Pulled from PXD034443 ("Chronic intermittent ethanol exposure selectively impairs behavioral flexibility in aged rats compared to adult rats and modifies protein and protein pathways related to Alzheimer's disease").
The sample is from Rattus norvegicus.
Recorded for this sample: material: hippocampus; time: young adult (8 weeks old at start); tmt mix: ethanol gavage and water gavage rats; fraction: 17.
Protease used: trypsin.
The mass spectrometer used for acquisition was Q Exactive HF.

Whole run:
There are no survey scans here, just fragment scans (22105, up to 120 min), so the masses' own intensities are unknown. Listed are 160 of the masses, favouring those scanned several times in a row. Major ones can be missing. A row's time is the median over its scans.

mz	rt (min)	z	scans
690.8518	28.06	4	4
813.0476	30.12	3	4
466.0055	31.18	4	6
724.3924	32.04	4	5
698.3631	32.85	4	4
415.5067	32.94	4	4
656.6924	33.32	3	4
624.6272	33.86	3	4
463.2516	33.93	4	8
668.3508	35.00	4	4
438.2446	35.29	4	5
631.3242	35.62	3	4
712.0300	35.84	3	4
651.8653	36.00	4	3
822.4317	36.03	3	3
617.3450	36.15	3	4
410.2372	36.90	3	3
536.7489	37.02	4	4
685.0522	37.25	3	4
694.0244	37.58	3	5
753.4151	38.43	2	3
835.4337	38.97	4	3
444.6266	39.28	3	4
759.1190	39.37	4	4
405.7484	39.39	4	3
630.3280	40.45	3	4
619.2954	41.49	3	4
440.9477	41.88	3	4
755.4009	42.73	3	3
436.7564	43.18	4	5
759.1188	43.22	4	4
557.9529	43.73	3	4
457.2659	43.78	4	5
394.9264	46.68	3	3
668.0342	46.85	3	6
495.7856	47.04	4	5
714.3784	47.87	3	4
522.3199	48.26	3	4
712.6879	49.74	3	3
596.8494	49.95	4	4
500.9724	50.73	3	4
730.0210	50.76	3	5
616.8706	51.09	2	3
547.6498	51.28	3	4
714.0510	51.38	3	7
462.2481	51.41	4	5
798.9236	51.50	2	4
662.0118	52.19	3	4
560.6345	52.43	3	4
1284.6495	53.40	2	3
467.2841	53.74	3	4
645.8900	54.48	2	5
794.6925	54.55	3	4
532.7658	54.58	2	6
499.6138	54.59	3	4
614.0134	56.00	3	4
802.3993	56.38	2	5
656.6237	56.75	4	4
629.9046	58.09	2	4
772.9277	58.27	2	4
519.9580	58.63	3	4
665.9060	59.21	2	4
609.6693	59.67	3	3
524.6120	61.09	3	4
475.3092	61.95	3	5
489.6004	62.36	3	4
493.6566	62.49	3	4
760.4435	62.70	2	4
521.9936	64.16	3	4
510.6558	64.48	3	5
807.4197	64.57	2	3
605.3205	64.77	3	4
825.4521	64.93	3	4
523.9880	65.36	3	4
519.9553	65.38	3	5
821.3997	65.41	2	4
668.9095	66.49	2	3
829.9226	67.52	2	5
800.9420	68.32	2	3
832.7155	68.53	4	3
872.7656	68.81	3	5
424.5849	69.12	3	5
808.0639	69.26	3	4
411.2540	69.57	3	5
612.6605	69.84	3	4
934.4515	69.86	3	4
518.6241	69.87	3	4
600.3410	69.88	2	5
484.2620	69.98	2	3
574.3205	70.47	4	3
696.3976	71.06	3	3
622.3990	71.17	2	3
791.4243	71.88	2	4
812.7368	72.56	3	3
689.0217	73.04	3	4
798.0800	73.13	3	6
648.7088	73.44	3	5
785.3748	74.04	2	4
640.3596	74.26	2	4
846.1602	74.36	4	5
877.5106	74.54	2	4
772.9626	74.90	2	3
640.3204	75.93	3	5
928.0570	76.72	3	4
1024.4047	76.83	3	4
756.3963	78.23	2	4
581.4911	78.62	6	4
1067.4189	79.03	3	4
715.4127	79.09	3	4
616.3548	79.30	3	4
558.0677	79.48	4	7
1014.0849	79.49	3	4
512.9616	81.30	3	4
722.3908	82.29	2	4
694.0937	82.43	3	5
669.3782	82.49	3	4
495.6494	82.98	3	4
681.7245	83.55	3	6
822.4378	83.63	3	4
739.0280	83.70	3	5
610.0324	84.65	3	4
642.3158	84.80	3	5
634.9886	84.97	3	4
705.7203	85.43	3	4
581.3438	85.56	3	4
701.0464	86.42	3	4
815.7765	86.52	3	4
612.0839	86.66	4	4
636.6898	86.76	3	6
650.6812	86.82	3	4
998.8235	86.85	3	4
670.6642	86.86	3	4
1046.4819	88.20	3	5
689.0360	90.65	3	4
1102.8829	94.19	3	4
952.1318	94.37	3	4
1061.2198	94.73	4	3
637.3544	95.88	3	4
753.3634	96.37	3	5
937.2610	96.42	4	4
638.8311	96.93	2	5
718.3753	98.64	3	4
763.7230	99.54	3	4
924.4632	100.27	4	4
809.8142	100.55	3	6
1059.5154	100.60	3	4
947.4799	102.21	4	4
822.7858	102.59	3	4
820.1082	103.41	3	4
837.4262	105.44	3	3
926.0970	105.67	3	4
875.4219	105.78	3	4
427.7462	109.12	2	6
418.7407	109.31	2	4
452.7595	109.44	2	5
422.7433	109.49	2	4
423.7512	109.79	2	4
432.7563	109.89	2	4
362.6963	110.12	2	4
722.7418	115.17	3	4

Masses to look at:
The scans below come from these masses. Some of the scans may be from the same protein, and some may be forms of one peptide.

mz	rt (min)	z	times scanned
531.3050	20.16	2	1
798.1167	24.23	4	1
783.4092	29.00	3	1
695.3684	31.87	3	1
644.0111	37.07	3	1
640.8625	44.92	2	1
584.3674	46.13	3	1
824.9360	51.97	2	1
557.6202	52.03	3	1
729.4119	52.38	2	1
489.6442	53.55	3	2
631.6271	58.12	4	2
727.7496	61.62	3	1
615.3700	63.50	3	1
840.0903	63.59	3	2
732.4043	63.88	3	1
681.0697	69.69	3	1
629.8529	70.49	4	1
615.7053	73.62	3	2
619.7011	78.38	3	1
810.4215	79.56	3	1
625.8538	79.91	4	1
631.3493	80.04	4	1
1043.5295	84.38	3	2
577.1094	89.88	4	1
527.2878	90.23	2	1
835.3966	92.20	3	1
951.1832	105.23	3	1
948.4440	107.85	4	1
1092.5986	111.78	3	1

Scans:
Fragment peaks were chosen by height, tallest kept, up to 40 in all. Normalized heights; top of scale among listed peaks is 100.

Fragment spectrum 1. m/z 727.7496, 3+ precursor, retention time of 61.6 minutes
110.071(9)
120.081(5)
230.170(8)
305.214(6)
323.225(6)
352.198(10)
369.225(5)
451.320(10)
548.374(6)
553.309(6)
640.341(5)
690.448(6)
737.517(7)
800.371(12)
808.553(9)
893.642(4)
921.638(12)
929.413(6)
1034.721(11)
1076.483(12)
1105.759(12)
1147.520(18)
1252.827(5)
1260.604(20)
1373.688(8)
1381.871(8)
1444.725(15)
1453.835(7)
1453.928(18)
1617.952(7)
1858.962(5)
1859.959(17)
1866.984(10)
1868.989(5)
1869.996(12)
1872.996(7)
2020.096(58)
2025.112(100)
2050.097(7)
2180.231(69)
Labelled peaks: y11 at 1260.604 | y10 at 1147.520 | y13 at 1444.725 | b5 at 1105.759 | y7 at 800.371 | y9 at 1076.483 | b3 at 921.638 | b4 at 1034.721 | y3-NH3 at 352.198 | b2 at 808.553 | y12 at 1373.688 | b7 at 1381.871 | b1 at 737.517 | y8 at 929.413 | y5 at 553.309 | cleaved tag at 305.214 | y3 at 369.225 | F immonium at 120.081 | b6 at 1252.827 | y6 at 640.341 | a3 at 893.642
Candidate peptides:
#1 [TMTpro]-K[TMTpro]AILAFEC[Carbamidomethyl]SPSPPR, 0.99
Source protein: XK-related protein 4 (Xkr4, Q5GH59)

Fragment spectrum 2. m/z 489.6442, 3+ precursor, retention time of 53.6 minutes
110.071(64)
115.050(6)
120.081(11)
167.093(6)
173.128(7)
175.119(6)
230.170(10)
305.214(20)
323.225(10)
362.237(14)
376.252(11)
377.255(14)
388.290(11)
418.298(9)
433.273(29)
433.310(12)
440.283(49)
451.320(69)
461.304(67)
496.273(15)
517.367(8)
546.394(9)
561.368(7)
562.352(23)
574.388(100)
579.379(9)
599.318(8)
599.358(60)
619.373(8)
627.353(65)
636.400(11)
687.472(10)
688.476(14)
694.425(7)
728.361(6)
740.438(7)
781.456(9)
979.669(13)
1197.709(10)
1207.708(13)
Labelled peaks: b3 at 574.388 | y1 at 451.320 | b2 at 461.304 | y2-NH3 at 562.352 | cleaved tag at 305.214 | b1 at 362.237 | a2 at 433.310 | y3 at 636.400 | b4 at 687.472 | a3 at 546.394 | y2 at 579.379 | y3-NH3 at 619.373 | y2-H2O at 561.368
Candidate peptides:
#1 [TMTpro]-GVLLSGGQK[TMTpro], 0.99
Source protein: ATP-binding cassette sub-family B member 10, mitochondrial (Abcb10, Q5FVL8)

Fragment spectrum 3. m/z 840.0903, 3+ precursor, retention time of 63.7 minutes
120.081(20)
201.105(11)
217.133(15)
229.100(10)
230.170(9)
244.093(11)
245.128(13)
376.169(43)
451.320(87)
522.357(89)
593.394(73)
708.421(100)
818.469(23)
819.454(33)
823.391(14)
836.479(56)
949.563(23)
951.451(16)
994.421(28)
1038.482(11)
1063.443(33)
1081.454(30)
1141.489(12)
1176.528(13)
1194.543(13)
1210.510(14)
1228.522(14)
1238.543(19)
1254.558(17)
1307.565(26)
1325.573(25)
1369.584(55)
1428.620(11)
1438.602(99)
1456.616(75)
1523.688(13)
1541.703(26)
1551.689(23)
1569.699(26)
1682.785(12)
Labelled peaks: y4 at 708.421 | b14-H2O at 1438.602 | y2 at 522.357 | y1 at 451.320 | b14 at 1456.616 | y3 at 593.394 | y5 at 836.479 | b13 at 1369.584 | b3 at 376.169 | y5-NH3 at 819.454 | a15 at 1541.703 | b15 at 1569.699 | b15-H2O at 1551.689 | y5-H2O at 818.469 | y6 at 949.563 | F immonium at 120.081 | b12 at 1254.558 | b9 at 951.451 | internal PF-CO at 217.133 | b7 at 823.391 | internal PF at 245.128 | b16 at 1682.785 | a14 at 1428.620 | b10 at 1038.482 | internal QD at 244.093 | a2 at 201.105 | b2 at 229.100
Candidate peptides:
#1 MPFPVNHGASSEDSLLQDAAK[TMTpro], 0.99
Source protein: Ubiquitin carboxyl-terminal hydrolase isozyme L1 (Uchl1, Q00981)

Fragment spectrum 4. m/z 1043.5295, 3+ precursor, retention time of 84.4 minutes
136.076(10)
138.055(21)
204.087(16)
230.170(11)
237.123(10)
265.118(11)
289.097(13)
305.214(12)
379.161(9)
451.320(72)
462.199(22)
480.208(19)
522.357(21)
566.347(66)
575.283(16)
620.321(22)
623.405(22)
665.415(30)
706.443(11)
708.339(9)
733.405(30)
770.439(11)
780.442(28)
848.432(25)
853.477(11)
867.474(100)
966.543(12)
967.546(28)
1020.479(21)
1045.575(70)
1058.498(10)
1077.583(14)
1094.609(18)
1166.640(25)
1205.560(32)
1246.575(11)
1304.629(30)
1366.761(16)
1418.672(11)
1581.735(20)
Labelled peaks: y5 at 867.474 | y1 at 451.320 | y2 at 566.347 | y3 at 665.415 | y4 at 780.442 | b4-H2O at 462.199 | b4 at 480.208 | y7 at 1094.609 | b5-H2O at 575.283 | y7-NH3 at 1077.583 | internal C[Carbamidomethyl]Q at 289.097 | y6 at 966.543 | cleaved tag at 305.214 | b2 at 265.118 | Y immonium at 136.076 | a2 at 237.123 | b3 at 379.161
Candidate peptides:
#1 TYNTINPTDGSVIC[Carbamidomethyl]QVSLAQVSDVDK[TMTpro], 0.90
Source protein: Cytosolic 10-formyltetrahydrofolate dehydrogenase (Aldh1l1, P28037)

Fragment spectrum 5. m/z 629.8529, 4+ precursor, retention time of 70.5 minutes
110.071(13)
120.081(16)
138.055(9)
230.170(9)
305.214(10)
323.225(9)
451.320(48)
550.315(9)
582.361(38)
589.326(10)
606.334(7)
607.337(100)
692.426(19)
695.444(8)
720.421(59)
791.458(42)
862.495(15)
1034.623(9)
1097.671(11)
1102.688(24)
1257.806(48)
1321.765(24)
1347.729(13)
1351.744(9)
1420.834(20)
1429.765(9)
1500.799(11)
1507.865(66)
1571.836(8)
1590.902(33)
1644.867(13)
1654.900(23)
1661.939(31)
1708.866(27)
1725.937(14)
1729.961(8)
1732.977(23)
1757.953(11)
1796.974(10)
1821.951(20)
Labelled peaks: b4 at 607.337 | y10 at 1507.865 | b5 at 720.421 | y1 at 451.320 | b6 at 791.458 | y2 at 582.361 | y11-CH4SO at 1590.902 | y12-CH4SO at 1661.939 | b14 at 1708.866 | y8 at 1321.765 | y11 at 1654.900 | y13-CH4SO at 1732.977 | b15 at 1821.951 | y9 at 1420.834 | a5 at 692.426 | b7 at 862.495 | y12 at 1725.937 | b14-CH4SO at 1644.867 | b15-CH4SO at 1757.953 | b4-H2O at 589.326 | cleaved tag at 305.214 | y13 at 1796.974 | b3 at 550.315 | y6 at 1034.623 | y3 at 695.444
Candidate peptides:
#1 [TMTpro]-SGTGIAAM[Oxidation]SVMRPELIMK[TMTpro], 0.70
#2 [TMTpro]-SGTGIAAMSVM[Oxidation]RPELIMK[TMTpro], 0.30
The fragments leave the site open.
Source protein: V-type proton ATPase 16 kDa proteolipid subunit c (Atp6v0c, P63081)

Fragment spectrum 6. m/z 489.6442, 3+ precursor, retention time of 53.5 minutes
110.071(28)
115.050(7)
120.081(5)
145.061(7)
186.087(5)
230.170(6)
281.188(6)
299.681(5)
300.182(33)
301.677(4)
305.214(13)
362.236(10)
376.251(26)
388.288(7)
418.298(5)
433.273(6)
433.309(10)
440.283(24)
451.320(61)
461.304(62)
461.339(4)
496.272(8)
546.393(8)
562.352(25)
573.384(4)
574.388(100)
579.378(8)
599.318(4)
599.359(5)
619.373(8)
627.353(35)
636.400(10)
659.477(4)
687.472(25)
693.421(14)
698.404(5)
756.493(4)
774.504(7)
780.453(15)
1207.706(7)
The same precursor as scan 2 and at about the same time. The peaks in common include that scan's b1, b2, b3, b4, y1, y2 and y3.
Labelled peaks: b3 at 574.388 | b2 at 461.304 | y1 at 451.320 | b4 at 687.472 | y2-NH3 at 562.352 | y5 at 780.453 | y4 at 693.421 | cleaved tag at 305.214 | a2 at 433.309 | b1 at 362.236 | y3 at 636.400 | a3 at 546.393 | y3-NH3 at 619.373 | y2 at 579.378 | internal SG at 145.061 | internal GG at 115.050 | b5 at 774.504 | internal GQ at 186.087 | a4 at 659.477 | b5-H2O at 756.493
Candidate peptides:
#1 [TMTpro]-GVLLSGGQK[TMTpro], 0.99
Source protein: ATP-binding cassette sub-family B member 10, mitochondrial (Abcb10, Q5FVL8)

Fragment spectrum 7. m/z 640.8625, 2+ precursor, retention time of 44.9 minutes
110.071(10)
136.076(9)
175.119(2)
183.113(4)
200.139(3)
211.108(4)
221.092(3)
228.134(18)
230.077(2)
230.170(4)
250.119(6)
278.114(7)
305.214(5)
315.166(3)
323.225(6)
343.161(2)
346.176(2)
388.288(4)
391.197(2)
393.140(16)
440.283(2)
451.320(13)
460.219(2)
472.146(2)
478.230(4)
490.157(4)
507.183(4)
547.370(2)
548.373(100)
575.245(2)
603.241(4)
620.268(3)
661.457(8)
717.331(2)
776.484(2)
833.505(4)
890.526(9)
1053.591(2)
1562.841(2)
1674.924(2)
Labelled peaks: y2 at 548.373 | b2 at 228.134 | internal YGGD at 393.140 | y1 at 451.320 | Y immonium at 136.076 | y6 at 890.526 | y3 at 661.457 | internal NY at 278.114 | internal NY-CO at 250.119 | cleaved tag at 305.214 | y5 at 833.505 | b2-NH3 at 211.108 | b6-NH3 at 603.241 | b6 at 620.268 | internal YG at 221.092 | a2 at 200.139 | y7 at 1053.591 | y4 at 776.484 | internal GGDI at 343.161 | internal GGD at 230.077 | b3 at 391.197
Candidate peptides:
#1 INYGGDIPK[TMTpro], 0.99
Source protein: SEC14-like protein 2 (Sec14l2, Q99MS0)

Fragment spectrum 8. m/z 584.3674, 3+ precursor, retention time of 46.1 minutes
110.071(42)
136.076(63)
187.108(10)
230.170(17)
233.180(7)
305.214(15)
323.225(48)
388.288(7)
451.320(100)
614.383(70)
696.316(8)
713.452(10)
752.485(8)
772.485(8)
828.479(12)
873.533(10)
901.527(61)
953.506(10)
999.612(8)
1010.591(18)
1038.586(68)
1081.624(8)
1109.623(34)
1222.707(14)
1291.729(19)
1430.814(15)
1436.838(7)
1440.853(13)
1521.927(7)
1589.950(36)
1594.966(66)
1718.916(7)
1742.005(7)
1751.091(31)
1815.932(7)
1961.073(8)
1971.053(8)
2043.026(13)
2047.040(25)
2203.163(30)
Labelled peaks: y1 at 451.320 | precursor at 1751.091 | cleaved tag at 305.214 | y4 at 752.485 | b3 at 999.612
Candidate peptides:
#1 [TMTpro]-FK[TMTpro]DSTIK[TMTpro], 0.80
#2 none of these, 0.20
Source protein: CCR4-NOT transcription complex, subunit 1 (Cnot1, G3V7M0), if the peptide is right

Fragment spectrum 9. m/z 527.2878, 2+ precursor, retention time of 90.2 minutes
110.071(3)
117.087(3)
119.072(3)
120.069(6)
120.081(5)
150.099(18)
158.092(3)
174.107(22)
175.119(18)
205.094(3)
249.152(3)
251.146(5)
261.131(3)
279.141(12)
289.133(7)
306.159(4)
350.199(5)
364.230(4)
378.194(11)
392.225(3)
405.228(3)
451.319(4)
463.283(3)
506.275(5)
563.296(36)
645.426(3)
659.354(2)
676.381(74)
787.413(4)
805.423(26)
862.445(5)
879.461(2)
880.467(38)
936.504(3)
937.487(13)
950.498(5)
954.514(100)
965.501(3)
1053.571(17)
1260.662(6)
Labelled peaks: y5 at 563.296 | y1 at 175.119 | precursor at 1053.571 | y2-NH3 at 289.133 | y4 at 506.275 | y2 at 306.159 | y1-NH3 at 158.092 | a2 at 463.283 | b6 at 879.461
Candidate peptides:
#1 [TMTpro]-EGGISMR, 0.95
Source protein: Eukaryotic translation initiation factor 4 gamma, 3 (Eif4g3, A0A8I6A378)

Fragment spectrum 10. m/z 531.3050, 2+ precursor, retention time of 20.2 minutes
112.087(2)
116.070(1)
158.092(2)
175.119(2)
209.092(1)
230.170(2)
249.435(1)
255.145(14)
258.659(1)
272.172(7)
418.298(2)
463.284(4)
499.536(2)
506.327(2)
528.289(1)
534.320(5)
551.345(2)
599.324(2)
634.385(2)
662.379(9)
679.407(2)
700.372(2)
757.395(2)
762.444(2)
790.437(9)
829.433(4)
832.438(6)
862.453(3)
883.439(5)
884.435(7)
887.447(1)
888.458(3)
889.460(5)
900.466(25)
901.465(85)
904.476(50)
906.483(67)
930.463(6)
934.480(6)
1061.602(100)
Labelled peaks: precursor at 1061.602 | y2-NH3 at 255.145 | b5 at 790.437 | b4 at 662.379 | y2 at 272.172 | b3 at 534.320 | b2 at 463.284 | y1-NH3 at 158.092 | y1 at 175.119 | a5 at 762.444 | y6 at 700.372 | y5 at 599.324 | a3 at 506.327 | a4 at 634.385 | R-NH3 immonium at 112.087 | y4 at 528.289
Candidate peptides:
#1 [TMTpro]-GTAQQPR, 0.90
Source protein: V-type proton ATPase 16 kDa proteolipid subunit c (Atp6v0c, P63081)

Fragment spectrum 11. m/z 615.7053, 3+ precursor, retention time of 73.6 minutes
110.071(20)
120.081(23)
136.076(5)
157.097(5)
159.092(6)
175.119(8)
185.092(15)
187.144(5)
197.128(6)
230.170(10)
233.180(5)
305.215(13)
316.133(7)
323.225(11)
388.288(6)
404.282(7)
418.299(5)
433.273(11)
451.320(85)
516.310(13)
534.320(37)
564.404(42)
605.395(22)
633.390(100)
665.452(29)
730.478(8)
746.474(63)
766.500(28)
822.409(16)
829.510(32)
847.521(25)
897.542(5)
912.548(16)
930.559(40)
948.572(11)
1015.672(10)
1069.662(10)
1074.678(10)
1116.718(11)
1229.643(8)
Labelled peaks: b3 at 633.390 | y1 at 451.320 | b4 at 746.474 | y2 at 564.404 | b6-H2O at 930.559 | b2 at 534.320 | b5-H2O at 829.510 | y3 at 665.452 | y4 at 766.500 | b5 at 847.521 | a3 at 605.395 | cleaved tag at 305.215 | b2-H2O at 516.310 | b6 at 948.572 | b1 at 433.273 | y5 at 897.542
Candidate peptides:
#1 [TMTpro]-QTVITTMTTLK[TMTpro], 0.99
Source protein: BBSome complex member BBS1 (Bbs1, A6HZ05)

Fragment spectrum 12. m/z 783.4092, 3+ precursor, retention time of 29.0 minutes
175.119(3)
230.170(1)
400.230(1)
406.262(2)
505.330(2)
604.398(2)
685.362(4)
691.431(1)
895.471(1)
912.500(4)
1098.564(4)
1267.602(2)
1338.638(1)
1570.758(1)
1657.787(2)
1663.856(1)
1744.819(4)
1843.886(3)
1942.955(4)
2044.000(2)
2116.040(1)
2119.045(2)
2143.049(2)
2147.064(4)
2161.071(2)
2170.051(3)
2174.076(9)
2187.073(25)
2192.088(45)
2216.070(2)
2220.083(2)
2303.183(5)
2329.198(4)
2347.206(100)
Labelled peaks: y6 at 685.362 | y20 at 1942.955 | y10 at 1098.564 | y18 at 1744.819 | y8 at 912.500 | y19 at 1843.886 | y1 at 175.119 | b3 at 604.398 | y12-NH3 at 1267.602 | b2 at 505.330 | b1 at 406.262 | y17 at 1657.787 | y8-NH3 at 895.471 | b15 at 1663.856 | y13-NH3 at 1338.638 | b4 at 691.431 | y3 at 400.230 | y16 at 1570.758
Candidate peptides:
#1 [TMTpro]-TVVSSGSAAGEGEARPSTPQR, 0.99
Source protein: XK-related protein 4 (Xkr4, Q5GH59)

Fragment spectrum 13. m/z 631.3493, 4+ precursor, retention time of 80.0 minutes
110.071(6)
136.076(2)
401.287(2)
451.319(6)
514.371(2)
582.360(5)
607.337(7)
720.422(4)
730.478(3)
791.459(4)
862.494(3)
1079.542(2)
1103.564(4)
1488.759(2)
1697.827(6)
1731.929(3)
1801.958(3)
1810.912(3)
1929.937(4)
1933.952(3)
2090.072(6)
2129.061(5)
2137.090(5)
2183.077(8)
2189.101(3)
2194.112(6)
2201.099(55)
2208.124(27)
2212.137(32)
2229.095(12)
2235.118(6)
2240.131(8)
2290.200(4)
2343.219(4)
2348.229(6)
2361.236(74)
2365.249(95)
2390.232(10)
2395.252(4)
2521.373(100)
Labelled peaks: b4 at 607.337 | b14-NH3 at 1697.827 | y1 at 451.319 | y2 at 582.360 | b5 at 720.422 | b6 at 791.459 | b15-NH3 at 1810.912 | y12 at 1731.929 | b7 at 862.494
Candidate peptides:
#1 [TMTpro]-SGTGIAAMSVMRPELIMK[TMTpro] + a sodium ion in place of a proton (+21.982 Da) (site open), 0.40
#2 none of these, 0.60
Source protein: V-type proton ATPase 16 kDa proteolipid subunit c (Atp6v0c, P63081), if the peptide is right

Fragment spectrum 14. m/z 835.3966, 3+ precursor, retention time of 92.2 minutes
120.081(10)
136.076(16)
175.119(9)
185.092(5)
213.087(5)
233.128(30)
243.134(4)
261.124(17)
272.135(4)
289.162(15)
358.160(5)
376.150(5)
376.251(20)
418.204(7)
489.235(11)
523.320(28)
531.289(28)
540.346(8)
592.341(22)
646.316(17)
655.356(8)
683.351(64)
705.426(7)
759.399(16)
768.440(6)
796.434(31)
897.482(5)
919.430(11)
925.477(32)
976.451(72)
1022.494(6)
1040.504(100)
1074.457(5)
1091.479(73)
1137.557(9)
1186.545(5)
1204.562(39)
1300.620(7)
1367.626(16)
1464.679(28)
Labelled peaks: b6 at 1040.504 | y9 at 1091.479 | y8 at 976.451 | b3 at 683.351 | y10 at 1204.562 | b5 at 925.477 | b4 at 796.434 | internal PY-CO at 233.128 | b2 at 523.320 | y4 at 531.289 | y12 at 1464.679 | b1 at 376.251 | internal PY at 261.124 | y5 at 646.316 | y6 at 759.399 | y11 at 1367.626 | Y immonium at 136.076 | y2 at 289.162 | internal DPYL at 489.235 | y7 at 919.430 | F immonium at 120.081 | b7 at 1137.557 | y1 at 175.119 | a3 at 655.356 | b8 at 1300.620 | y3 at 418.204 | b6-H2O at 1022.494 | a4 at 768.440 | internal LED at 358.160 | internal DP-CO at 185.092 | y9-NH3 at 1074.457 | a5 at 897.482 | y10-H2O at 1186.545 | internal DPY at 376.150 | internal DP at 213.087 | y2-NH3 at 272.135 | internal LE at 243.134
Candidate peptides:
#1 [TMTpro]-AFC[Carbamidomethyl]LEDPYLN[Deamidated]GC[Carbamidomethyl]LDLENR, 0.99
Source protein: NACHT and WD repeat domain containing 2 (Nwd2, A0A0G2JZT1)

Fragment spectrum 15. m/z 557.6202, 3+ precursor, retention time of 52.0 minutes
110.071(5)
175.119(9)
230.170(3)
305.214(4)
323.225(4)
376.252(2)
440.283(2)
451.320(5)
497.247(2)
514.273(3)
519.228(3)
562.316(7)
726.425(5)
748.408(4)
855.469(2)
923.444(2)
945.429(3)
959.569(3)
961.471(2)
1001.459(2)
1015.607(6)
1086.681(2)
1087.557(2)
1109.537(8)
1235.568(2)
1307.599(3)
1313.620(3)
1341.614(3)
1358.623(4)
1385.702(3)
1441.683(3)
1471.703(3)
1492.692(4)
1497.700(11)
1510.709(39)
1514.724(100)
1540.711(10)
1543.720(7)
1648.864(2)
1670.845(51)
Labelled peaks: precursor at 1670.845 | y1 at 175.119 | y9 at 1109.537 | b3 at 562.316 | y6 at 726.425 | cleaved tag at 305.214 | y4 at 514.273 | b6 at 945.429 | y8-NH3 at 961.471 | y4-NH3 at 497.247 | b1 at 376.252
Candidate peptides:
#1 [TMTpro]-AGEMTEVLPNQR plus a sodium ion in place of a proton (+21.982 Da), site not determined, 0.40
#2 none of these, 0.60
Source protein: SEC14-like protein 2 (Sec14l2, Q99MS0), if the peptide is right

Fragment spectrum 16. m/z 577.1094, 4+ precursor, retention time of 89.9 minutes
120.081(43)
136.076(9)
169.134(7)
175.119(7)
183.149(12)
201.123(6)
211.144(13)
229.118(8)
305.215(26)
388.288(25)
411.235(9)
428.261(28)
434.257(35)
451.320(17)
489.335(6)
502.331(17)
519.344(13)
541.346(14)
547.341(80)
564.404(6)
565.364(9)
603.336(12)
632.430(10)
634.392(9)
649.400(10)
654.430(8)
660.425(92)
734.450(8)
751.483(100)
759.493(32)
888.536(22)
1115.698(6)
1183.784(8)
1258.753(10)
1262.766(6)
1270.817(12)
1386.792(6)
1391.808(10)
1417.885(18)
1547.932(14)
Labelled peaks: y7 at 751.483 | b3 at 660.425 | b2 at 547.341 | F immonium at 120.081 | b1 at 434.257 | b4 at 759.493 | y4 at 428.261 | cleaved tag at 305.215 | b5 at 888.536 | y10 at 1417.885 | y5 at 541.346 | a2 at 519.344 | internal PL at 211.144 | y9 at 1270.817 | internal PL-CO at 183.149 | a3 at 632.430 | y4-NH3 at 411.235 | y7-NH3 at 734.450 | y8 at 1183.784 | internal VE at 229.118 | y6 at 654.430 | y1 at 175.119 | internal VE-CO at 201.123
Candidate peptides:
#1 [TMTpro]-ELIVEFSK[TMTpro]PLLPVGR, 0.99
Source protein: Eukaryotic translation initiation factor 4 gamma, 3 (Eif4g3, A0A8I6A378)

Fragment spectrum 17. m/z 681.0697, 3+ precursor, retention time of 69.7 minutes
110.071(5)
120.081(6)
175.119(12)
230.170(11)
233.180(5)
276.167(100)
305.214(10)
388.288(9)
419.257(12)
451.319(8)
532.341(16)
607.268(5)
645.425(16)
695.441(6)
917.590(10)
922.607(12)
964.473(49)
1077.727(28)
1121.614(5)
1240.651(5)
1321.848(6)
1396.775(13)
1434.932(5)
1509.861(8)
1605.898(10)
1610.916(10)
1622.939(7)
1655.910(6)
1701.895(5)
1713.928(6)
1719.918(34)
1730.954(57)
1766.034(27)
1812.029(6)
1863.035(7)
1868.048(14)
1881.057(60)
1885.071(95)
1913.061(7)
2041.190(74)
Labelled peaks: y2 at 276.167 | precursor at 2041.190 | y8 at 964.473 | b4 at 1077.727 | b10 at 1766.034 | b3 at 645.425 | b2 at 532.341 | y9 at 1396.775 | b1 at 419.257 | y1 at 175.119 | cleaved tag at 305.214 | y10 at 1509.861 | y11 at 1622.939 | b6 at 1321.848 | F immonium at 120.081 | y5 at 607.268 | b7 at 1434.932
Candidate peptides:
#1 [TMTpro]-NLIK[TMTpro]PFLSEDTR, 0.99
Source protein: SEC14-like protein 2 (Sec14l2, Q99MS0)

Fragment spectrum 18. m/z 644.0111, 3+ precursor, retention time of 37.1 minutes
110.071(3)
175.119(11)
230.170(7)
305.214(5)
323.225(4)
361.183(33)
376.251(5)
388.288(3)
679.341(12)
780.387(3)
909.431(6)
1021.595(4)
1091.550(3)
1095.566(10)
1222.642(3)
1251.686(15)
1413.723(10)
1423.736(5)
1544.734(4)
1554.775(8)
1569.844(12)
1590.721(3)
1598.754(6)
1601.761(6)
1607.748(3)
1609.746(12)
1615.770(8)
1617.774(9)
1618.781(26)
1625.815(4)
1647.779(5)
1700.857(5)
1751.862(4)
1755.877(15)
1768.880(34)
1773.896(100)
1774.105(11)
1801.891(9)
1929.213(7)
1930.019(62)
Labelled peaks: precursor at 1930.019 | y3 at 361.183 | y8 at 1251.686 | b9 at 1569.844 | b4 at 679.341 | y1 at 175.119 | y11 at 1554.775 | b6 at 909.431 | y10 at 1423.736 | b1 at 376.251 | cleaved tag at 305.214 | y6 at 1021.595 | b5 at 780.387
Candidate peptides:
#1 [TMTpro]-AMGDTEIK[TMTpro]DGER, 0.99
Source protein: Coatomer subunit beta' (Copb2, O35142)

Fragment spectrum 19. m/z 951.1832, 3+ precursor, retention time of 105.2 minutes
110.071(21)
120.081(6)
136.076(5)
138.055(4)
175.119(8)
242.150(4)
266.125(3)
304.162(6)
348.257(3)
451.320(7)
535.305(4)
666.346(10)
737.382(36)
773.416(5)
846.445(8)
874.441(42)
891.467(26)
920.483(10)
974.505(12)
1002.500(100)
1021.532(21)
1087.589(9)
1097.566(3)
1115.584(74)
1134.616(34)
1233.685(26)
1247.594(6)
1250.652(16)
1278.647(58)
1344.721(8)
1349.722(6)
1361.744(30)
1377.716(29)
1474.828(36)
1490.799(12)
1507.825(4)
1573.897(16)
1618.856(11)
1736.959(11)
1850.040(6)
Labelled peaks: b6 at 1002.500 | b7 at 1115.584 | b8 at 1278.647 | b5 at 874.441 | b4 at 737.382 | y12 at 1474.828 | y9 at 1134.616 | y11 at 1361.744 | b9 at 1377.716 | y10 at 1233.685 | y8 at 1021.532 | H immonium at 110.071 | a8 at 1250.652 | y13 at 1573.897 | b10 at 1490.799 | a6 at 974.505 | b11 at 1618.856 | y14 at 1736.959 | b3 at 666.346 | y7 at 920.483 | a7 at 1087.589 | y1 at 175.119 | a5 at 846.445 | y11-NH3 at 1344.721 | a9 at 1349.722 | y15 at 1850.040 | y2 at 304.162 | F immonium at 120.081 | y6 at 773.416 | Y immonium at 136.076 | b2 at 535.305 | internal QL at 242.150 | b7-H2O at 1097.566 | internal HQ at 266.125
Candidate peptides:
#1 [TMTpro]-TEMAHQLYVLQVLTFNLLEER, 0.99
Source protein: Engulfment and cell motility 2 (Elmo2, A0A8I6G6K9)

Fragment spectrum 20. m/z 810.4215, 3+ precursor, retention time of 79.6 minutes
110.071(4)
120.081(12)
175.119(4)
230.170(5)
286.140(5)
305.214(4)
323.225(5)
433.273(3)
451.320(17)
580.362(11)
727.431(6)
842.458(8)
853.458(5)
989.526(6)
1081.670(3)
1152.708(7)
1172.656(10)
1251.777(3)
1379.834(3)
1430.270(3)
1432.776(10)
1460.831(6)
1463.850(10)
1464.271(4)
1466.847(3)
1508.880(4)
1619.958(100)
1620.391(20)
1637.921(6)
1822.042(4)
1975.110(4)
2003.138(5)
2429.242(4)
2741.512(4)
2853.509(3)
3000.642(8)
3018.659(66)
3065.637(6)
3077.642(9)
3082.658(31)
Labelled peaks: y1 at 451.320 | F immonium at 120.081 | y2 at 580.362 | y4 at 842.458 | y3 at 727.431 | y5 at 989.526 | precursor at 2429.242 | cleaved tag at 305.214
Candidate peptides:
#1 LSTSQTPQQQVELFDFEK[TMTpro], 0.90
Source protein: Carnitine O-palmitoyltransferase 1, liver isoform (Cpt1a, P32198)

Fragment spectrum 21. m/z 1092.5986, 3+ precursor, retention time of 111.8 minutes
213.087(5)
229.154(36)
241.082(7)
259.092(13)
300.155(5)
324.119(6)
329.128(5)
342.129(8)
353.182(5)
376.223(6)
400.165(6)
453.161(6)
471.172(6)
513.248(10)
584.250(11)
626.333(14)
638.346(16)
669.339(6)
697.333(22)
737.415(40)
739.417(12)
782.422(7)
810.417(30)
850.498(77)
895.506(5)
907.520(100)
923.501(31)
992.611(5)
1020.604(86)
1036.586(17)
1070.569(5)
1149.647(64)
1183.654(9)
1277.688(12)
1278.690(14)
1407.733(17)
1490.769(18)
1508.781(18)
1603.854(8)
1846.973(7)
Labelled peaks: b6 at 907.520 | b7 at 1020.604 | b5 at 850.498 | b8 at 1149.647 | b4 at 737.415 | y2 at 229.154 | b11-H2O at 1490.769 | b11 at 1508.781 | b10 at 1407.733 | b3 at 638.346 | b9 at 1278.690 | internal PAC[Carbamidomethyl]ALL at 626.333 | internal EE at 259.092 | internal PSPAC[Carbamidomethyl]A at 584.250 | internal PAC[Carbamidomethyl]AL at 513.248 | b12-H2O at 1603.854 | internal EE-H2O at 241.082 | b15-H2O at 1846.973 | y3 at 376.223 | internal PAC[Carbamidomethyl]A at 400.165 | a7 at 992.611 | internal PAC[Carbamidomethyl] at 329.128 | internal PSPA at 353.182 | internal GLE at 300.155
Candidate peptides:
#1 [TMTpro]-FADVLGLEEETLGSVPSPAC[Carbamidomethyl]ALLLLFPL, 0.90
Source protein: Ubiquitin carboxyl-terminal hydrolase isozyme L1 (Uchl1, Q00981)

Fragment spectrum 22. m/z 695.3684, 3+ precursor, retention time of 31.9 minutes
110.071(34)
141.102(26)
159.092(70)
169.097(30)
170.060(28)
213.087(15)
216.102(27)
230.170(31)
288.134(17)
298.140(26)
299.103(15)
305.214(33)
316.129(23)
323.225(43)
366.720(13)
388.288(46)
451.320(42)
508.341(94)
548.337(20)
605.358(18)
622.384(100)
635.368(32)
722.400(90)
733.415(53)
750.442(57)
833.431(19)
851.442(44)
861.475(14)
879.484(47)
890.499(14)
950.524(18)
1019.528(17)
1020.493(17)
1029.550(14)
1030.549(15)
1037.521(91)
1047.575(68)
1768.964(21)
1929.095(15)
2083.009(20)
Labelled peaks: y3 at 622.384 | y2 at 508.341 | b6 at 1037.521 | internal SSK[TMTpro]D at 722.400 | W immonium at 159.092 | y7 at 1047.575 | y4 at 750.442 | y4-NH3 at 733.415 | y5 at 879.484 | y1 at 451.320 | cleaved tag at 305.214 | internal SK[TMTpro]D at 635.368 | internal PA at 169.097 | internal PAE at 298.140 | internal PA-CO at 141.102 | b2 at 316.129 | y11 at 1768.964 | internal K[TMTpro]D at 548.337 | y6 at 950.524 | y3-NH3 at 605.358 | b6-NH3 at 1020.493 | a2 at 288.134 | y7-NH3 at 1030.549 | internal DP at 213.087 | y5-H2O at 861.475
Candidate peptides:
#1 WESSK[TMTpro]DPAEQNGK[TMTpro], 0.99
Source protein: Eukaryotic translation initiation factor 4 gamma, 3 (Eif4g3, A0A8I6A378)

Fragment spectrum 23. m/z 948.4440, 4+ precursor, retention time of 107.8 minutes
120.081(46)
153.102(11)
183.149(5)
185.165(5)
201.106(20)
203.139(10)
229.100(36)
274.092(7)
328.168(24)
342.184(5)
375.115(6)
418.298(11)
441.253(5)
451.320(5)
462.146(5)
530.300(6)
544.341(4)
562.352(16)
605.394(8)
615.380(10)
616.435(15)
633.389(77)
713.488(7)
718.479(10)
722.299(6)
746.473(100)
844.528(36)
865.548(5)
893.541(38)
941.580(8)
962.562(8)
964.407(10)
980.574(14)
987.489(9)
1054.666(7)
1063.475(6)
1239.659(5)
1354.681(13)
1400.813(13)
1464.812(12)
Labelled peaks: b5 at 746.473 | b4 at 633.389 | F immonium at 120.081 | b6 at 893.541 | internal PM at 229.100 | internal VPM at 328.168 | internal PM-CO at 201.106 | b3 at 562.352 | b7 at 980.574 | b11 at 1354.681 | b1 at 418.298 | a5 at 718.479 | y2 at 203.139 | b4-H2O at 615.380 | a4 at 605.394 | b7-H2O at 962.562 | internal SGDD at 375.115 | y5 at 530.300 | b10 at 1239.659 | a6 at 865.548 | internal PMI at 342.184 | internal PMVI at 441.253 | b3-H2O at 544.341
Candidate peptides:
#1 [TMTpro]-LGSAIFSSGDDLGEDDEDAPMITGFSDDVPMVIA, 0.90
Source protein: Sortilin-related receptor (Sorl1, P0DSP1)

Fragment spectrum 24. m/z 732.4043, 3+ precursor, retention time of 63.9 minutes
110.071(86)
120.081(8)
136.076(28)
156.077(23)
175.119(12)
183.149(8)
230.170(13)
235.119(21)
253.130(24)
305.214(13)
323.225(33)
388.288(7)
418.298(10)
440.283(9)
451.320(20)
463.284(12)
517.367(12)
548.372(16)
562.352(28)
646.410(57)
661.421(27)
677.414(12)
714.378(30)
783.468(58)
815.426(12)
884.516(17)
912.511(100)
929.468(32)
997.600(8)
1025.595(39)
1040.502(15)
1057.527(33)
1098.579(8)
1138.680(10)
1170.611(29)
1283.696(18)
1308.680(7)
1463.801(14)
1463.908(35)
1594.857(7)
Labelled peaks: b5 at 912.511 | H immonium at 110.071 | b4 at 783.468 | b3 at 646.410 | b6 at 1025.595 | y9 at 1057.527 | y8 at 929.468 | y6 at 714.378 | y10 at 1170.611 | y11 at 1283.696 | a5 at 884.516 | y9-NH3 at 1040.502 | cleaved tag at 305.214 | y7 at 815.426 | y1 at 175.119 | b2 at 517.367 | b1 at 418.298 | b7 at 1138.680 | a6 at 997.600
Candidate peptides:
#1 [TMTpro]-LVEHELLQNTPEEIAR, 0.99
Source protein: Cytohesin-2 (Cyth2, P63035)

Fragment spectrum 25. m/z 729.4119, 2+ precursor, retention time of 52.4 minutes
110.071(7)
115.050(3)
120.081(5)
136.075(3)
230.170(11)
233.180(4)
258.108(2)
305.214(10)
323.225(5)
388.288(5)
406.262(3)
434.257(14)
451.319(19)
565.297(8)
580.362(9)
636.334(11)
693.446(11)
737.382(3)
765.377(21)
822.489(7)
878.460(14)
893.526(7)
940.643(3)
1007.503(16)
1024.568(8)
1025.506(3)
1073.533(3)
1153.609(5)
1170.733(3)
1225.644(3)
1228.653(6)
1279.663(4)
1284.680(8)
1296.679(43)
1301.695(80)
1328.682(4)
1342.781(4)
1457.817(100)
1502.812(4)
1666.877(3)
Labelled peaks: precursor at 1457.817 | b4 at 765.377 | y1 at 451.319 | b6 at 1007.503 | b1 at 434.257 | b5 at 878.460 | b3 at 636.334 | y3 at 693.446 | cleaved tag at 305.214 | y2 at 580.362 | b2 at 565.297 | y6 at 1024.568 | y4 at 822.489 | y5 at 893.526 | a1 at 406.262 | a4 at 737.382
Candidate peptides:
#1 [TMTpro]-EMAELEK[TMTpro], 0.99
Source protein: COMM domain-containing protein 5 (Commd5, Q9ERR2)

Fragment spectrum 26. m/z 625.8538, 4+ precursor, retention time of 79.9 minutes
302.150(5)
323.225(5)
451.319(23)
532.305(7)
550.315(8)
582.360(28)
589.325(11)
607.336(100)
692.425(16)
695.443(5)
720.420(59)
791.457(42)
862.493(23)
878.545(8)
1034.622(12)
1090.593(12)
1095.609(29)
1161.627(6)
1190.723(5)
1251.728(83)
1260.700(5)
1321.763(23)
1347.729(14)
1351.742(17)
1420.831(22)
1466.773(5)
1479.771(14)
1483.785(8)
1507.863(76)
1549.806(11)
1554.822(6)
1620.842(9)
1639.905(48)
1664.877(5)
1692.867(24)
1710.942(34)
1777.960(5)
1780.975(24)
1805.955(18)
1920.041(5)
Labelled peaks: b4 at 607.336 | y10 at 1507.863 | b5 at 720.420 | b6 at 791.457 | y2 at 582.360 | y13 at 1780.975 | b14 at 1692.867 | y8 at 1321.763 | b7 at 862.493 | y1 at 451.319 | y9 at 1420.831 | b15 at 1805.955 | a5 at 692.425 | y6 at 1034.622 | b4-H2O at 589.325 | b3 at 550.315 | b3-H2O at 532.305 | b10-H2O at 1161.627 | y3 at 695.443 | y7 at 1190.723 | b12 at 1466.773 | a15 at 1777.960 | a14 at 1664.877
Candidate peptides:
#1 [TMTpro]-SGTGIAAMSVMRPELIMK[TMTpro], 0.99
Source protein: V-type proton ATPase 16 kDa proteolipid subunit c (Atp6v0c, P63081)

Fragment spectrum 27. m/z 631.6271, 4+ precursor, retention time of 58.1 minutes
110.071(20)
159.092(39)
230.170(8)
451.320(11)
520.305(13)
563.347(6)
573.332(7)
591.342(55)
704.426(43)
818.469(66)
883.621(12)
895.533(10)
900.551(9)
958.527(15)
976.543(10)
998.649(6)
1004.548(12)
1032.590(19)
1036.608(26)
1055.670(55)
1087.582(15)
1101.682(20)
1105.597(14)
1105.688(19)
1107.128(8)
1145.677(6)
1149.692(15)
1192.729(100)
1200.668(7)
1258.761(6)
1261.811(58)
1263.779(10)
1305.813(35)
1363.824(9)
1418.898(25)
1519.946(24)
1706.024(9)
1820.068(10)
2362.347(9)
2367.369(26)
Labelled peaks: y5 at 1192.729 | b6 at 818.469 | b4 at 591.342 | y4 at 1055.670 | b5 at 704.426 | W immonium at 159.092 | y6 at 1305.813 | y7 at 1418.898 | y8 at 1519.946 | H immonium at 110.071 | b8-H2O at 1087.582 | b8 at 1105.597 | b3 at 520.305 | b7 at 1004.548 | y2 at 883.621 | y1 at 451.320 | y10 at 1820.068 | y9 at 1706.024 | b4-H2O at 573.332 | b9-H2O at 1200.668 | y3 at 998.649 | a4 at 563.347
Candidate peptides:
#1 [TMTpro]-GASAINWTLIHGDK[TMTpro]K[TMTpro], 0.99
Source protein: Cytosolic 10-formyltetrahydrofolate dehydrogenase (Aldh1l1, P28037)

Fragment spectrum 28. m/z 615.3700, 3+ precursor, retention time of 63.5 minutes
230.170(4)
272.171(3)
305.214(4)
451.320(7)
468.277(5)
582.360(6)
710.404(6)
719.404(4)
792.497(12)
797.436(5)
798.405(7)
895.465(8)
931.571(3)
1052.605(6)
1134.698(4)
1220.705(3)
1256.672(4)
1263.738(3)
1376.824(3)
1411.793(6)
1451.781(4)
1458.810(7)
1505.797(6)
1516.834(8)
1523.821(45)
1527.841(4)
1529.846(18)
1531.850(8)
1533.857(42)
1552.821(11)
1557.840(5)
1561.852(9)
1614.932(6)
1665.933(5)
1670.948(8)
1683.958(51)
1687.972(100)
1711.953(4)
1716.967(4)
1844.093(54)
Labelled peaks: precursor at 1844.093 | y4 at 792.497 | y1 at 451.320 | b6 at 1052.605 | b3 at 710.404 | y2 at 582.360 | b1 at 468.277 | b4 at 797.436 | y7 at 1134.698 | cleaved tag at 305.214 | y9 at 1376.824 | y5-NH3 at 931.571 | y8 at 1263.738
Candidate peptides:
#1 [TMTpro]-YLESVRPLMK[TMTpro], 0.90
Source protein: Carnitine O-palmitoyltransferase 1, liver isoform (Cpt1a, P32198)

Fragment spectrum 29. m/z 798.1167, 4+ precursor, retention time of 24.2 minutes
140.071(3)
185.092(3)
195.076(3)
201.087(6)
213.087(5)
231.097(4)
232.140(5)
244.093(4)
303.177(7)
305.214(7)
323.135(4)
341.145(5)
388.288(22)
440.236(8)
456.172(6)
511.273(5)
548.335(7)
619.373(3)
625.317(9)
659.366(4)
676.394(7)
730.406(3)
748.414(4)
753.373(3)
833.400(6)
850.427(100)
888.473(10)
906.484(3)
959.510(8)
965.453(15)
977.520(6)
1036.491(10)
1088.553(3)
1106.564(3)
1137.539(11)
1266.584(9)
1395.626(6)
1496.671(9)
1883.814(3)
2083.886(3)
Labelled peaks: y8 at 850.427 | y9 at 965.453 | y11 at 1137.539 | y10 at 1036.491 | b5-H2O at 888.473 | y14 at 1496.671 | y12 at 1266.584 | y6 at 625.317 | y4 at 440.236 | b6-H2O at 959.510 | internal QDK[TMTpro] at 676.394 | y3 at 303.177 | internal DK[TMTpro] at 548.335 | cleaved tag at 305.214 | b4-H2O at 456.172 | internal AE at 201.087 | y13 at 1395.626 | y8-NH3 at 833.400 | b6 at 977.520 | y5 at 511.273 | b3-H2O at 341.145 | b2-H2O at 213.087 | y2 at 232.140 | b2 at 231.097 | internal DK[TMTpro]AE at 748.414 | internal QD at 244.093 | b7 at 1106.564 | y18 at 1883.814 | y20 at 2083.886 | internal DK[TMTpro]A at 619.373 | y7 at 753.373 | b7-H2O at 1088.553 | b5 at 906.484
Candidate peptides:
#1 ETQDK[TMTpro]AEAESDGQTEETADPQNAHAGR, 0.99
Source protein: Eukaryotic translation initiation factor 4 gamma, 3 (Eif4g3, A0A8I6A378)

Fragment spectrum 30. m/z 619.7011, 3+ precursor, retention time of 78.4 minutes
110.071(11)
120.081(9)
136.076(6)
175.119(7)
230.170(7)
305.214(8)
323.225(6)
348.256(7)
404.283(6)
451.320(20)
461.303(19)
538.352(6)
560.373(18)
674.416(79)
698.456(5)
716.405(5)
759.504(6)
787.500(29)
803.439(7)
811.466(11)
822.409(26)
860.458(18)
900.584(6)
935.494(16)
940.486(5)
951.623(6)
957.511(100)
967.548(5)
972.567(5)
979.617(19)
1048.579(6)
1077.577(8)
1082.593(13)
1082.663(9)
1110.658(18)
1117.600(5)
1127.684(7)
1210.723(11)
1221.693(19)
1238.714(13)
Labelled peaks: y10 at 957.511 | b4 at 674.416 | b5 at 787.500 | b7-H2O at 979.617 | b2 at 461.303 | y9 at 860.458 | b3 at 560.373 | cleaved tag at 305.214 | y8 at 803.439 | y1 at 175.119 | a5 at 759.504 | b6 at 900.584 | y7 at 716.405 | y10-NH3 at 940.486
Candidate peptides:
#1 [TMTpro]-GVVNILPGSGSLVGQR, 0.98
Source protein: Cytosolic 10-formyltetrahydrofolate dehydrogenase (Aldh1l1, P28037)

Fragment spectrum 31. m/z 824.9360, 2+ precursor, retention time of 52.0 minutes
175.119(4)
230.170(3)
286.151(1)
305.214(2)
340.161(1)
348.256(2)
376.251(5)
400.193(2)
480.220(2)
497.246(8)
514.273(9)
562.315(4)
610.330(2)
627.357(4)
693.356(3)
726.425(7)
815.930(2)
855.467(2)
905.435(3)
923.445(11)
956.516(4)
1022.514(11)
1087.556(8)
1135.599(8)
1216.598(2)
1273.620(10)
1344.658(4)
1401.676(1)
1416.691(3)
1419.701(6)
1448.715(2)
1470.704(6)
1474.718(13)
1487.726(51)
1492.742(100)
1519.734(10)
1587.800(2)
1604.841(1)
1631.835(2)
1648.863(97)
Labelled peaks: precursor at 1648.863 | b7 at 1022.514 | b6 at 923.445 | y11 at 1273.620 | y4 at 514.273 | y9 at 1087.556 | b8 at 1135.599 | y4-NH3 at 497.246 | y6 at 726.425 | b1 at 376.251 | b3 at 562.315 | y5 at 627.357 | y1 at 175.119 | y8 at 956.516 | b4 at 693.356 | b6-H2O at 905.435 | a1 at 348.256 | cleaved tag at 305.214 | y7 at 855.467 | y5-NH3 at 610.330 | precursor-H2O 2+ at 815.930 | y10 at 1216.598 | y3-NH3 at 400.193 | y2-NH3 at 286.151 | internal PNQ at 340.161
Candidate peptides:
#1 [TMTpro]-AGEMTEVLPNQR, 0.99
Source protein: SEC14-like protein 2 (Sec14l2, Q99MS0)

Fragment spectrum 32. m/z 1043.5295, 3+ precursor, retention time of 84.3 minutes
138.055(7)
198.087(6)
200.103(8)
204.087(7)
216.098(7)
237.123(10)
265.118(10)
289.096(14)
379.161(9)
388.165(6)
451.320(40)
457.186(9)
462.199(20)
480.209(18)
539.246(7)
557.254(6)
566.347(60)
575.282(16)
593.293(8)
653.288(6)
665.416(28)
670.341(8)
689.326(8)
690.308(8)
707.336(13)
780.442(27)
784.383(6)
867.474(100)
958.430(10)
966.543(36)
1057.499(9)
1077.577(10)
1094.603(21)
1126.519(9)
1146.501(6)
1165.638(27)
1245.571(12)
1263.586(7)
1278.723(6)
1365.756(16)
Same precursor as scan 4 and at about the same time. The peaks in common include scan 4's b4, y1, y2, y3, y4, y5, y6 and y7.
Labelled peaks: y5 at 867.474 | y2 at 566.347 | y1 at 451.320 | y6 at 966.543 | y3 at 665.416 | y4 at 780.442 | y8 at 1165.638 | y7 at 1094.603 | b4-H2O at 462.199 | b4 at 480.209 | b5-H2O at 575.282 | y10 at 1365.756 | internal C[Carbamidomethyl]Q at 289.096 | b6 at 707.336 | b12-H2O at 1245.571 | y7-NH3 at 1077.577 | b2 at 265.118 | a2 at 237.123 | b3 at 379.161 | b5 at 593.293 | b6-NH3 at 690.308 | b6-H2O at 689.326 | internal AQ at 200.103 | internal NT at 216.098 | b12 at 1263.586 | internal PTDGSV at 557.254 | y9 at 1278.723 | internal C[Carbamidomethyl]QV at 388.165 | b11-H2O at 1146.501 | internal NT-H2O at 198.087
Candidate peptides:
#1 TYNTINPTDGSVIC[Carbamidomethyl]QVSLAQVSDVDK[TMTpro], 0.99
Source protein: Cytosolic 10-formyltetrahydrofolate dehydrogenase (Aldh1l1, P28037)

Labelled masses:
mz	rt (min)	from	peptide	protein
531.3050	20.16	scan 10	[TMTpro]-GTAQQPR	Atp6v0c
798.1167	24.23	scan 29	ETQDK[TMTpro]AEAESDGQTEETADPQNAHAGR	Eif4g3
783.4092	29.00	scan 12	[TMTpro]-TVVSSGSAAGEGEARPSTPQR	Xkr4
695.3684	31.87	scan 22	WESSK[TMTpro]DPAEQNGK[TMTpro]	Eif4g3
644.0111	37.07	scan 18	[TMTpro]-AMGDTEIK[TMTpro]DGER	Copb2
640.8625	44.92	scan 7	INYGGDIPK[TMTpro]	Sec14l2
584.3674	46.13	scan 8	[TMTpro]-FK[TMTpro]DSTIK[TMTpro] (uncertain)	Cnot1, if the peptide is right
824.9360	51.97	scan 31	[TMTpro]-AGEMTEVLPNQR	Sec14l2
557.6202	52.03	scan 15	[TMTpro]-AGEMTEVLPNQR and a sodium ion in place of a proton (+21.982 Da), position not fixed by the fragments (only a guess)	Sec14l2, if the peptide is right
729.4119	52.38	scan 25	[TMTpro]-EMAELEK[TMTpro]	Commd5
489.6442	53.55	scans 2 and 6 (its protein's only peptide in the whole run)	[TMTpro]-GVLLSGGQK[TMTpro]	Abcb10 (rests on one peptide)
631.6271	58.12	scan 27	[TMTpro]-GASAINWTLIHGDK[TMTpro]K[TMTpro]	Aldh1l1
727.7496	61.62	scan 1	[TMTpro]-K[TMTpro]AILAFEC[Carbamidomethyl]SPSPPR	Xkr4
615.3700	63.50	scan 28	[TMTpro]-YLESVRPLMK[TMTpro]	Cpt1a
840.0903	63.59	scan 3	MPFPVNHGASSEDSLLQDAAK[TMTpro]	Uchl1
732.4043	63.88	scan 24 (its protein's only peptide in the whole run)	[TMTpro]-LVEHELLQNTPEEIAR	Cyth2 (rests on one peptide)
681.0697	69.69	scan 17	[TMTpro]-NLIK[TMTpro]PFLSEDTR	Sec14l2
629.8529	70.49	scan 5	[TMTpro]-SGTGIAAM[Oxidation]SVMRPELIMK[TMTpro] (site uncertain)	Atp6v0c
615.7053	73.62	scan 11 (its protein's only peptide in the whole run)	[TMTpro]-QTVITTMTTLK[TMTpro]	Bbs1 (rests on one peptide)
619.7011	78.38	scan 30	[TMTpro]-GVVNILPGSGSLVGQR	Aldh1l1
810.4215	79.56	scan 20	LSTSQTPQQQVELFDFEK[TMTpro]	Cpt1a
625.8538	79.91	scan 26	[TMTpro]-SGTGIAAMSVMRPELIMK[TMTpro]	Atp6v0c
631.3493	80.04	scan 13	[TMTpro]-SGTGIAAMSVMRPELIMK[TMTpro] with a sodium ion in place of a proton (+21.982 Da); the site is not settled (only a guess)	Atp6v0c, if the peptide is right
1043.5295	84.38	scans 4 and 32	TYNTINPTDGSVIC[Carbamidomethyl]QVSLAQVSDVDK[TMTpro]	Aldh1l1
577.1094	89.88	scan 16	[TMTpro]-ELIVEFSK[TMTpro]PLLPVGR	Eif4g3
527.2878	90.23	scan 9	[TMTpro]-EGGISMR	Eif4g3
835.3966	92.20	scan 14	[TMTpro]-AFC[Carbamidomethyl]LEDPYLN[Deamidated]GC[Carbamidomethyl]LDLENR	Nwd2
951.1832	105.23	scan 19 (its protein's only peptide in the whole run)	[TMTpro]-TEMAHQLYVLQVLTFNLLEER	Elmo2 (rests on one peptide)
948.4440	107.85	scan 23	[TMTpro]-LGSAIFSSGDDLGEDDEDAPMITGFSDDVPMVIA	Sorl1
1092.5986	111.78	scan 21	[TMTpro]-FADVLGLEEETLGSVPSPAC[Carbamidomethyl]ALLLLFPL	Uchl1

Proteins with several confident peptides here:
- Scans 1 and 12: 2 peptides of XK-related protein 4 (Xkr4, Q5GH59). These scans cover residues 191-211 and 615-628 of its 647 residues.
- Scans 3 and 21: 2 peptides of Ubiquitin carboxyl-terminal hydrolase isozyme L1 (Uchl1, Q00981). These scans cover residues 28-55 and 179-199 of its 223 residues.
- Scans 4, 27, 30 and 32: 3 peptides of Cytosolic 10-formyltetrahydrofolate dehydrogenase (Aldh1l1, P28037). These scans cover residues 115-129, 438-463 and 621-636 of its 902 residues.
- Scans 5, 10 and 26: 2 peptides of V-type proton ATPase 16 kDa proteolipid subunit c (Atp6v0c, P63081). These scans cover residues 37-54 and 120-126 of its 155 residues. Scan 13 may belong here too.
- Scans 7, 17 and 31: 3 peptides of SEC14-like protein 2 (Sec14l2, Q99MS0). These scans cover residues 203-214, 258-266 and 330-341 of its 403 residues. Scan 15 may belong here too.
- Scans 9, 16, 22 and 29: 4 peptides of Eukaryotic translation initiation factor 4 gamma, 3 (Eif4g3, A0A8I6A378). These scans cover residues 653-679, 1514-1535 and 1733-1745 of its 1769 residues.
- Scans 20 and 28: 2 peptides of Carnitine O-palmitoyltransferase 1, liver isoform (Cpt1a, P32198). These scans cover residues 186-195 and 684-701 of its 773 residues.